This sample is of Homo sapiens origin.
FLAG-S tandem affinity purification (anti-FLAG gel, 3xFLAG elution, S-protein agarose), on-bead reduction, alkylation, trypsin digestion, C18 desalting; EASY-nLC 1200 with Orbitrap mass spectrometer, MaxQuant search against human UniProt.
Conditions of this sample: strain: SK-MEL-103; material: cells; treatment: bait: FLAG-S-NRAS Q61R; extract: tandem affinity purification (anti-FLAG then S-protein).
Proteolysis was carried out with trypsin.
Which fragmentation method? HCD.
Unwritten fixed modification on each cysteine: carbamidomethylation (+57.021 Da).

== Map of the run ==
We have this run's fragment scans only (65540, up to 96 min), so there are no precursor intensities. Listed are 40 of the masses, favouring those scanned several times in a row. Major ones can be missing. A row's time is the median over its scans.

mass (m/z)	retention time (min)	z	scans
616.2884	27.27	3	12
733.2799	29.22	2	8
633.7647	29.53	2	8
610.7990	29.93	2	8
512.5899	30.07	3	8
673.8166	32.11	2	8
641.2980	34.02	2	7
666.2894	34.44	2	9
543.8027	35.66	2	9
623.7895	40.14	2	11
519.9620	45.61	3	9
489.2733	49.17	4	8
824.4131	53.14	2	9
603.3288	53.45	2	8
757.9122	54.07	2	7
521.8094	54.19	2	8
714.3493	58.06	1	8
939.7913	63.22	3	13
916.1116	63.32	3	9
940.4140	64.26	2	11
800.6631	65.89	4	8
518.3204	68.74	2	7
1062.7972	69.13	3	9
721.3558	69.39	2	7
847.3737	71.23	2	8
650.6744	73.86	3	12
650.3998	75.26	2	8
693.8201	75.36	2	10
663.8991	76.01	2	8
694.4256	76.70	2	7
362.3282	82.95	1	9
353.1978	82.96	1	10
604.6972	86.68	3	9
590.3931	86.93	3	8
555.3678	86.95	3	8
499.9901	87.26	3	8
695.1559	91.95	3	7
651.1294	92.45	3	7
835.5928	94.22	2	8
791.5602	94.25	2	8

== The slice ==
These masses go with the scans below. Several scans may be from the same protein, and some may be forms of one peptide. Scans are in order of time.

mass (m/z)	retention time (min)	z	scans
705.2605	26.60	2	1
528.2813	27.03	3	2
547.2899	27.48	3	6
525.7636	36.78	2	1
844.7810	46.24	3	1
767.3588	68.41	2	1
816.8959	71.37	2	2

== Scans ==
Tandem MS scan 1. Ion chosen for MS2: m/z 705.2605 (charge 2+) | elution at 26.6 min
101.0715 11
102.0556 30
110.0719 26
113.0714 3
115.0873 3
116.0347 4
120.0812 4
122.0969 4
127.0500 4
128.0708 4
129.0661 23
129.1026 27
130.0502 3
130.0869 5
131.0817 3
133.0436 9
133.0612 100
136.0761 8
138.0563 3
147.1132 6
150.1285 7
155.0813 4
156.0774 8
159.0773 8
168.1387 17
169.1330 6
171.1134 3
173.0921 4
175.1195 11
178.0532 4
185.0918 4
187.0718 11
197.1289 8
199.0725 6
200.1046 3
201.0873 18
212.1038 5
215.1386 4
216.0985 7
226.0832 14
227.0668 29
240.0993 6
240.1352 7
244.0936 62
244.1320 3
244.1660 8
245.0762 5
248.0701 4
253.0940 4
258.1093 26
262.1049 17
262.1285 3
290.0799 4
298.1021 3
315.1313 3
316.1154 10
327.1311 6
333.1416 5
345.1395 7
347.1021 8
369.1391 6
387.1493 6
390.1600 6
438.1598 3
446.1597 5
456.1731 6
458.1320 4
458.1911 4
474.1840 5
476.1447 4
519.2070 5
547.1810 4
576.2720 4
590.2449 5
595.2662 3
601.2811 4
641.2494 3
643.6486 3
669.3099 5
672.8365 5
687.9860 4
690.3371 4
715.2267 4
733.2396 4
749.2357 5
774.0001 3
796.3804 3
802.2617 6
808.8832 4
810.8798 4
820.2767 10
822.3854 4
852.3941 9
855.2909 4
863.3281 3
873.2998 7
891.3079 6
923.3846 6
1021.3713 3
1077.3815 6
Putative peptide: SAGEECDAAEGAEN
Reliability: secure, 99%
Labelled peaks:
- 133.0612: y1+
- 244.0936: y2-H2O+
- 102.0556: E immonium
- 258.1093: int(AGE)
- 262.1049: y2+
- 820.2767: b8+
- 316.1154: y3-NH3+
- 133.0436: C(cam) immonium
- 347.1021: int(CDA)
- 159.0773: b2+
- 873.2998: b9-H2O+
- 345.1395: b4+
- 216.0985: b3+
- 1077.3815: b11+
- 802.2617: b8-H2O+
- 240.0993: int(AGE-H2O)
- 387.1493: int(AGEE)
- 456.1731: b5-H2O+
- 327.1311: b4-H2O+
- 390.1600: y4+
- 891.3079: b9+
- 749.2357: b7+
- 519.2070: y5+
- 590.2449: y6+
- 474.1840: b5+
- 245.0762: y2-NH3+
- 333.1416: y3+
- 476.1447: int(GEEC)
- 116.0347: y1-NH3+
- 863.3281: a9+
- 315.1313: y3-H2O+
- 131.0817: a2+

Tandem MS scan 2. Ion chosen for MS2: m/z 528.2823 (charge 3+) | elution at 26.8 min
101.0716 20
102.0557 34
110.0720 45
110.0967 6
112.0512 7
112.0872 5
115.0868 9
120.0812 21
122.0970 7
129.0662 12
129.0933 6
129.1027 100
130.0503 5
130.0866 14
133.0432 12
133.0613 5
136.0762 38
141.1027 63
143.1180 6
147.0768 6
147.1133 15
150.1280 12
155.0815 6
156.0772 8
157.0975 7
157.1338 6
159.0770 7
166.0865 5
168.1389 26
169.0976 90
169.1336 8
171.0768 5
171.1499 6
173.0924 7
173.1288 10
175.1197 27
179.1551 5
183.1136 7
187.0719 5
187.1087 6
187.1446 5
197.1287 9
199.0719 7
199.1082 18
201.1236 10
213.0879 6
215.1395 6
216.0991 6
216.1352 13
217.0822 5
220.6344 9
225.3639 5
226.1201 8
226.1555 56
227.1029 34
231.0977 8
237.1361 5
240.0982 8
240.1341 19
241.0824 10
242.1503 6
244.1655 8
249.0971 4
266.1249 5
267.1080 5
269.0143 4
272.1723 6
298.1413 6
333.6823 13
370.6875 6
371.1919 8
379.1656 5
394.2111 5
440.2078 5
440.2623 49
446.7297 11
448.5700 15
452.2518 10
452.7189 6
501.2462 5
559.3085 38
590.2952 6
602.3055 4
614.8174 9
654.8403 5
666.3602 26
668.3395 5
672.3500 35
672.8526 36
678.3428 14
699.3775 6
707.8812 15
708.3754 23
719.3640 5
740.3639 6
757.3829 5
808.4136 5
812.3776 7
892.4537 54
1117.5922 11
Putative peptide: APAPEPKPEPEPPAR
Reliability: secure, 99%
Labelled peaks:
- 169.0976: b2+
- 141.1027: a2+
- 892.4537: y8+
- 440.2623: y4+
- 559.3085: y10++
- 672.8526: y12++ M+1
- 672.3500: y12++
- 102.0557: E immonium
- 175.1197: y1+
- 666.3602: y6+
- 240.1341: b3+
- 448.5700: y12+++
- 707.8812: y13++
- 678.3428: int(PEPKPE)
- 333.6823: y6++
- 446.7297: y8++
- 1117.5922: y10+
- 452.2518: int(PEPK)
- 614.8174: y11-H2O++
- 220.6344: y4++
- 298.1413: int(APE)
- 112.0872: R-NH3 immonium

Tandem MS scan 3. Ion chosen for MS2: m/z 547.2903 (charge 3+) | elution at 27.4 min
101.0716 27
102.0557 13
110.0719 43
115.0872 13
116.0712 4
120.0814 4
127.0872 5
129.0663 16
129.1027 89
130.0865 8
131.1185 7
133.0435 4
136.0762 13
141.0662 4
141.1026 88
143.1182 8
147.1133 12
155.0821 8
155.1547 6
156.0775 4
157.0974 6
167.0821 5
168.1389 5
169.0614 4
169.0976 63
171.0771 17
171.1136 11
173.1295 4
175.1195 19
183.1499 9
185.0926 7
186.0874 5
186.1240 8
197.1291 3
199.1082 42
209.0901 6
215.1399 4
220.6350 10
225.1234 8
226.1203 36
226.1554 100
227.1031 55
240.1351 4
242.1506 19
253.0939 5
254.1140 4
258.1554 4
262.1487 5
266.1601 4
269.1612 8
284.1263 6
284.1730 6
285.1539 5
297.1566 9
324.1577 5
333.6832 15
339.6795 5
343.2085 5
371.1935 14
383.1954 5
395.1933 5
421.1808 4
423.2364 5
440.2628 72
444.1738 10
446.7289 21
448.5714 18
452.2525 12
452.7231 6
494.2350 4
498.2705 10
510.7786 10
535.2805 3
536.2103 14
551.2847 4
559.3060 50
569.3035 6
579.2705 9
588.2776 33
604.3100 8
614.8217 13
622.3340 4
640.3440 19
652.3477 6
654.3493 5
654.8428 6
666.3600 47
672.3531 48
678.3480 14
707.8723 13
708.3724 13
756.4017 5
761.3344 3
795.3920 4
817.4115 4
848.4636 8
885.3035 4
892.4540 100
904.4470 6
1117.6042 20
Compared with scan 2, the neutral mass is about 57.02 Da heavier. Shared peaks include that scan's y6+, y6++, y8+, y8++, y10+, y10++, y12++ and y13++. Shifted by that mass: scan 2's b2+ to 226.1203 (b3+ here), b3+ to 297.1566 (b4+ here).
Putative peptide: GAPAPEPKPEPEPPAR
Reliability: secure, 99%
Labelled peaks:
- 892.4540: y8+
- 440.2628: y4+
- 559.3060: y10++
- 672.3531: y12++
- 666.3600: y6+
- 226.1203: b3+
- 101.0716: a2+
- 446.7289: y8++
- 1117.6042: y10+
- 175.1195: y1+
- 129.0663: b2+
- 333.6832: y6++
- 678.3480: int(PEPKPE)
- 708.3724: y13++ M+1
- 102.0557: E immonium
- 707.8723: y13++
- 614.8217: y11-H2O++
- 452.2525: int(PEPK)
- 220.6350: y4++
- 510.7786: y9++
- 297.1566: b4+
- 269.1612: a4+
- 569.3035: y5+
- 324.1577: int(PEP)
- 285.1539: y5++
- 756.4017: y14++
- 343.2085: y3+
- 395.1933: int(PAPE)
- 240.1351: int(APA)

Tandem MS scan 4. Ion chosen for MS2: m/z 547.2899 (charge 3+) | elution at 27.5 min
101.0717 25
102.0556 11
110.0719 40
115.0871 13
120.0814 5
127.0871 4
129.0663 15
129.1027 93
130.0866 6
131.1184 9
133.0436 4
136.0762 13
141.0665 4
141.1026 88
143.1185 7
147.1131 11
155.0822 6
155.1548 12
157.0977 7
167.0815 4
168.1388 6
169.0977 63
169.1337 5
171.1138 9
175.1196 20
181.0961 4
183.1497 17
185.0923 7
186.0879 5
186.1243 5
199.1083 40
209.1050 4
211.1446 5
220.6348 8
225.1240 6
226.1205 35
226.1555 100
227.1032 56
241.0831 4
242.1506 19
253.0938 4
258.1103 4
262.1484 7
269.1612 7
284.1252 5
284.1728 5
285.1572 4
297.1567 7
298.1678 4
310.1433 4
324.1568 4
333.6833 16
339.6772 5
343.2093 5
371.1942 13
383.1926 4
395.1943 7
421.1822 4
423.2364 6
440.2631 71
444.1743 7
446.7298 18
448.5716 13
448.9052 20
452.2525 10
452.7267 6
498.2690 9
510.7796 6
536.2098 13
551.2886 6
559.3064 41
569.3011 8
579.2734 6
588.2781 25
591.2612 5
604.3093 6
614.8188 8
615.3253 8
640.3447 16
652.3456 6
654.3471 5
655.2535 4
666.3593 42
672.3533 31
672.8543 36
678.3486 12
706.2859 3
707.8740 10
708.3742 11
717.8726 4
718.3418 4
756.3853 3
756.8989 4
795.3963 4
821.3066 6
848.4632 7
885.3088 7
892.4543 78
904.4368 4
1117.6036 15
The same precursor as scan 3 and at about the same time. Shared peaks include that scan's y6++, y8+, y8++, y9++, y10+, y10++, y12++ and y13++.
Putative peptide: GAPAPEPKPEPEPPAR
Reliability: secure, 99%
Labelled peaks:
- 892.4543: y8+
- 440.2631: y4+
- 666.3593: y6+
- 559.3064: y10++
- 672.8543: y12++ M+1
- 226.1205: b3+
- 672.3533: y12++
- 101.0717: a2+
- 175.1196: y1+
- 446.7298: y8++
- 333.6833: y6++
- 1117.6036: y10+
- 129.0663: b2+
- 678.3486: int(PEPKPE)
- 102.0556: E immonium
- 708.3742: y13++ M+1
- 452.2525: int(PEPK)
- 707.8740: y13++
- 615.3253: y11-H2O++ M+1
- 220.6348: y4++
- 614.8188: y11-H2O++
- 569.3011: y5+
- 297.1567: b4+
- 269.1612: a4+
- 395.1943: int(PAPE)
- 510.7796: y9++
- 343.2093: y3+
- 285.1572: y5++
- 795.3963: y7+
- 324.1568: int(PEP)

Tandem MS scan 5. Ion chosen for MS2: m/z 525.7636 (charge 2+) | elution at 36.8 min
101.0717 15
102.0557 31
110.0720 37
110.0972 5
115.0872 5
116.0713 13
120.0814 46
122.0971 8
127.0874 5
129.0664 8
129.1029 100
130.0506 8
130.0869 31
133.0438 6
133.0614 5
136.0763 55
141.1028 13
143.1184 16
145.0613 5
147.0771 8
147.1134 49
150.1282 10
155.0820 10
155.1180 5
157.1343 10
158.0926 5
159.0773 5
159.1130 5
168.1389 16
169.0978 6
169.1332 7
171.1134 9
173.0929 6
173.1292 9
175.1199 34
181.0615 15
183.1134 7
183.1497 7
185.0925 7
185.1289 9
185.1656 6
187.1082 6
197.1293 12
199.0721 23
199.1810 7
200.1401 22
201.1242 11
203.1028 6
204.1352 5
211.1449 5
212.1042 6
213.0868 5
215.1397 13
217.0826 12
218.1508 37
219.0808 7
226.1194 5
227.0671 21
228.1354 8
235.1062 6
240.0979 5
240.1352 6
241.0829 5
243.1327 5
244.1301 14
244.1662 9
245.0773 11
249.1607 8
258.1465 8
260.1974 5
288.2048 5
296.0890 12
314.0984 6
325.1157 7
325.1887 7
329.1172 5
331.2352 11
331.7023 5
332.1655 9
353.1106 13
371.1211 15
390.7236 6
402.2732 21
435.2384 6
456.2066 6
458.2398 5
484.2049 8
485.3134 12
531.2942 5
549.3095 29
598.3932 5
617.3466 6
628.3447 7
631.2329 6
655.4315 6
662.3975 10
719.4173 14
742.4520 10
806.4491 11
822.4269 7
Putative peptide: EDSGLM[Oxidation]ALAK
Reliability: secure, 99%
Labelled peaks:
- 129.1029: y1-H2O+
- 147.1134: y1+
- 218.1508: y2+
- 130.0869: y1-NH3+
- 102.0557: a1+
- 549.3095: y5+
- 200.1401: y2-H2O+
- 227.0671: b2-H2O+
- 402.2732: y4+
- 371.1211: b4-H2O+
- 719.4173: y7+
- 485.3134: y5-CH4SO+
- 217.0826: a2+
- 201.1242: y2-NH3+
- 245.0773: b2+
- 331.2352: y3+
- 806.4491: y8+
- 662.3975: y6+
- 742.4520: y8-CH4SO+
- 332.1655: int(LM[Oxidation]A)
- 484.2049: b5-H2O+
- 258.1465: int(SGL)
- 314.0984: b3-H2O+
- 240.1352: int(SGL-H2O)
- 598.3932: y6-CH4SO+
- 331.7023: y6++

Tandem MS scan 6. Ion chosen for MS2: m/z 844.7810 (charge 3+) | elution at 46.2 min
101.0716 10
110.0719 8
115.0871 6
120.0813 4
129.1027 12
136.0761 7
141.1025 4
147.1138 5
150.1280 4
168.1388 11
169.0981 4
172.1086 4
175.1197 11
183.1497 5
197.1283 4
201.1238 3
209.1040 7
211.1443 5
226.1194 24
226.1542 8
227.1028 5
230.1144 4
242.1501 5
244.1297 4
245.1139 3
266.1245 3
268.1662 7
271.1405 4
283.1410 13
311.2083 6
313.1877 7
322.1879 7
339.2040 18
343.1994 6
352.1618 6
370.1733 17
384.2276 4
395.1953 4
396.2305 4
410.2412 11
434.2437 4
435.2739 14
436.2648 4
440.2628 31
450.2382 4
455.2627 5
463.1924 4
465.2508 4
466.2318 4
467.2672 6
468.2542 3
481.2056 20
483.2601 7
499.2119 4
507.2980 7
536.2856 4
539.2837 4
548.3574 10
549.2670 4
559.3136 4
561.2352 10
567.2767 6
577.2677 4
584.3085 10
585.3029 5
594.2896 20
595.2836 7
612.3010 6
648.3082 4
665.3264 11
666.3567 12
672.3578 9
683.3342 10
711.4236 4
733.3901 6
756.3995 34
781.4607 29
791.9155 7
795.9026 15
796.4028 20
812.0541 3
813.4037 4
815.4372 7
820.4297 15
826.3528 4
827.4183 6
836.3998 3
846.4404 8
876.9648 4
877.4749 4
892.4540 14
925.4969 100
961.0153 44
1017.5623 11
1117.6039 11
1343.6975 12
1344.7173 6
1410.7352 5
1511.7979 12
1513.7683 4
Relative to scan 3, this peptide measures about 892.47 Da heavier. The peaks in common include scan 3's y1+, y4+, y6+, y8+, y10+, y12++ and y14++.
Putative peptide: ESGPQLAPLGAPAPEPKPEPEPPAR
Reliability: secure, 99%
Labelled peaks:
- 925.4969: y18++
- 961.0153: y19++
- 756.3995: y14++
- 440.2628: y4+
- 226.1194: int(PQ)
- 481.2056: b5-H2O+
- 594.2896: b6-H2O+
- 339.2040: int(PQL)
- 370.1733: int(SGPQ)
- 820.4297: y16++
- 892.4540: y8+
- 283.1410: int(GPQ)
- 666.3567: y6+
- 1511.7979: y14+
- 1343.6975: y12+
- 665.3264: b7-H2O+
- 1117.6039: y10+
- 410.2412: int(PQLA)
- 1017.5623: y20++
- 175.1197: y1+
- 683.3342: b7+
- 584.3085: a6+
- 101.0716: Q immonium
- 672.3578: y12++
- 226.1542: int(PK)
- 791.9155: y15++
- 268.1662: int(PLG)
- 507.2980: int(PQLAP)
- 313.1877: int(QLA)
- 612.3010: b6+
- 183.1497: int(PL-CO)
- 227.1028: int(PE)
- 211.1443: int(PL)
- 242.1501: int(QL)
- 172.1086: y3++
- 169.0981: int(AP)
- 499.2119: b5+
- 395.1953: int(PAPE)
- 141.1025: int(AP-CO)
- 876.9648: y17++

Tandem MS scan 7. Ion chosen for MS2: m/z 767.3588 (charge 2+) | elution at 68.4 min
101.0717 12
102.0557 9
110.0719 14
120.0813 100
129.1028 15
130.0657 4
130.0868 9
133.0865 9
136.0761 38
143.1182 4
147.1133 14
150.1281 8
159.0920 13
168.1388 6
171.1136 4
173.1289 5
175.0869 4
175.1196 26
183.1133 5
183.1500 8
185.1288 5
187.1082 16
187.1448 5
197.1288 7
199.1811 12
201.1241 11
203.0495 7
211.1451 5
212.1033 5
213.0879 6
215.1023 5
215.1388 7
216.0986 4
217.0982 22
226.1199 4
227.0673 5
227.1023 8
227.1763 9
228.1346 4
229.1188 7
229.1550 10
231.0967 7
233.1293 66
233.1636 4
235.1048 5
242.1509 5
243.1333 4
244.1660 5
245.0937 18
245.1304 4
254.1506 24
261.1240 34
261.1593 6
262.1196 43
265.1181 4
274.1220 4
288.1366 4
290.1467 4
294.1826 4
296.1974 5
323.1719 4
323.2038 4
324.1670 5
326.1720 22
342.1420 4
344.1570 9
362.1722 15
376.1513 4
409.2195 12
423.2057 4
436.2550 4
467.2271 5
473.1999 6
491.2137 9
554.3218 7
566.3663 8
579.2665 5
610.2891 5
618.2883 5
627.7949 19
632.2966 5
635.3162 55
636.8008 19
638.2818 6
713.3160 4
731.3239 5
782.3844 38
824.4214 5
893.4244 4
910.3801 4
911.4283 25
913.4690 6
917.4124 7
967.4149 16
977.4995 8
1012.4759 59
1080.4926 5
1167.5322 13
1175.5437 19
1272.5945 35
Putative peptide: FNPYTEFPEFSR
Reliability: secure, 99%
Labelled peaks:
- 120.0813: F immonium
- 233.1293: int(PY-CO)
- 1012.4759: y8+
- 635.3162: y5+
- 262.1196: b2+
- 782.3844: y6+
- 136.0761: Y immonium
- 1272.5945: y10+
- 261.1240: int(PY)
- 175.1196: y1+
- 911.4283: y7+
- 627.7949: y10-H2O++
- 636.8008: y10++
- 1175.5437: y9+
- 245.0937: b2-NH3+
- 362.1722: int(PYT)
- 409.2195: y3+
- 102.0557: E immonium
- 491.2137: int(PYTE)
- 227.1023: int(PE)
- 231.0967: int(TE)
- 213.0879: int(TE-H2O)
- 638.2818: int(PYTEF)
- 618.2883: y5-NH3+
- 212.1033: int(NP)
- 579.2665: y9-H2O++
- 265.1181: int(YT)
- 245.1304: int(FP)
- 893.4244: y7-H2O+
- 342.1420: b3-NH3+

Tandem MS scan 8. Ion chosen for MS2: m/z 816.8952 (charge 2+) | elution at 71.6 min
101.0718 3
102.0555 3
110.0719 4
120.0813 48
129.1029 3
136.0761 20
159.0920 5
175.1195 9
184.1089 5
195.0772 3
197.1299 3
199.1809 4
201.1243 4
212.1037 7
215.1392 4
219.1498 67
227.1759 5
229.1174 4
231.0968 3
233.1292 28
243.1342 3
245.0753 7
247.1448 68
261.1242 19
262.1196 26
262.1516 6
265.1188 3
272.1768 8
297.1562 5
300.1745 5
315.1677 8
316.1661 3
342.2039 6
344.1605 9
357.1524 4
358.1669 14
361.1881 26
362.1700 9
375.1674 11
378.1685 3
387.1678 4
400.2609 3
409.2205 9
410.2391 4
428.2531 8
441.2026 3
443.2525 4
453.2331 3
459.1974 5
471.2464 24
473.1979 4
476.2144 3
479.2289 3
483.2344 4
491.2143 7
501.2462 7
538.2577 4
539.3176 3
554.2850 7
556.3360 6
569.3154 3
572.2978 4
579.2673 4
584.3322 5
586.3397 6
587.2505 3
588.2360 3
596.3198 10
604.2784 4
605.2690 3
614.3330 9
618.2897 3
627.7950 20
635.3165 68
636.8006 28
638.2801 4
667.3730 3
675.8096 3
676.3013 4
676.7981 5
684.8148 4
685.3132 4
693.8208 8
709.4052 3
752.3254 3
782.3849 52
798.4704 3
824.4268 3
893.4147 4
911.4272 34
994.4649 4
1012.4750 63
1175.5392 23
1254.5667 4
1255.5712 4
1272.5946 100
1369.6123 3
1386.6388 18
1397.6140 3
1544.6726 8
Against scan 7, this peptide measures about 99.07 Da heavier. The peaks in common include that scan's y3+, y5+, y6+, y7+, y8+, y9+, y10+ and y10++. Shifted by that mass: scan 7's b2+ to 361.1881 (b3+ here).
Putative peptide: VFNPYTEFPEFSR
Reliability: secure, 99%
Labelled peaks:
- 1272.5946: y10+
- 247.1448: b2+
- 635.3165: y5+
- 219.1498: a2+
- 1012.4750: y8+
- 782.3849: y6+
- 120.0813: F immonium
- 911.4272: y7+
- 233.1292: int(PY-CO)
- 636.8006: y10++
- 361.1881: b3+
- 262.1196: int(FN)
- 1175.5392: y9+
- 136.0761: Y immonium
- 627.7950: y10-H2O++
- 261.1242: int(PY)
- 1386.6388: y11+
- 375.1674: int(NPY)
- 409.2205: y3+
- 175.1195: y1+
- 362.1700: int(PYT)
- 344.1605: b3-NH3+
- 693.8208: y11++
- 491.2143: int(PYTE)
- 212.1037: int(NP)
- 262.1516: y2+
- 184.1089: int(NP-CO)
- 604.2784: b5-NH3+
- 638.2801: int(PYTEF)
- 685.3132: y11-NH3++
- 684.8148: y11-H2O++
- 579.2673: y9-H2O++
- 1255.5712: y10-NH3+
- 538.2577: y4+
- 994.4649: y8-H2O+
- 893.4147: y7-H2O+
- 618.2897: y5-NH3+
- 476.2144: int(NPYT)
- 231.0968: int(TE)
- 1369.6123: y11-NH3+
- 102.0555: E immonium
- 378.1685: int(TEF)
- 265.1188: int(YT)

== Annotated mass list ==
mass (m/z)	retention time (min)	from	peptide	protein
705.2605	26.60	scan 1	SAGEECDAAEGAEN	YWHAQ
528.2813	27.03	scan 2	APAPEPKPEPEPPAR	EFHD1
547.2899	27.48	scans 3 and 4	GAPAPEPKPEPEPPAR	EFHD1
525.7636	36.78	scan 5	EDSGLM[Oxidation]ALAK	EFHD1
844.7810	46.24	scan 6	ESGPQLAPLGAPAPEPKPEPEPPAR	EFHD1
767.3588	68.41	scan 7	FNPYTEFPEFSR	EFHD1
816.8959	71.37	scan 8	VFNPYTEFPEFSR	EFHD1

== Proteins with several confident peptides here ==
- Scans 2, 3, 4, 5, 6, 7 and 8: 6 peptides of EF-hand domain-containing protein D1 (EFHD1, Q9BUP0). These scans cover residues 21-45, 77-89 and 165-174 of its 239 residues.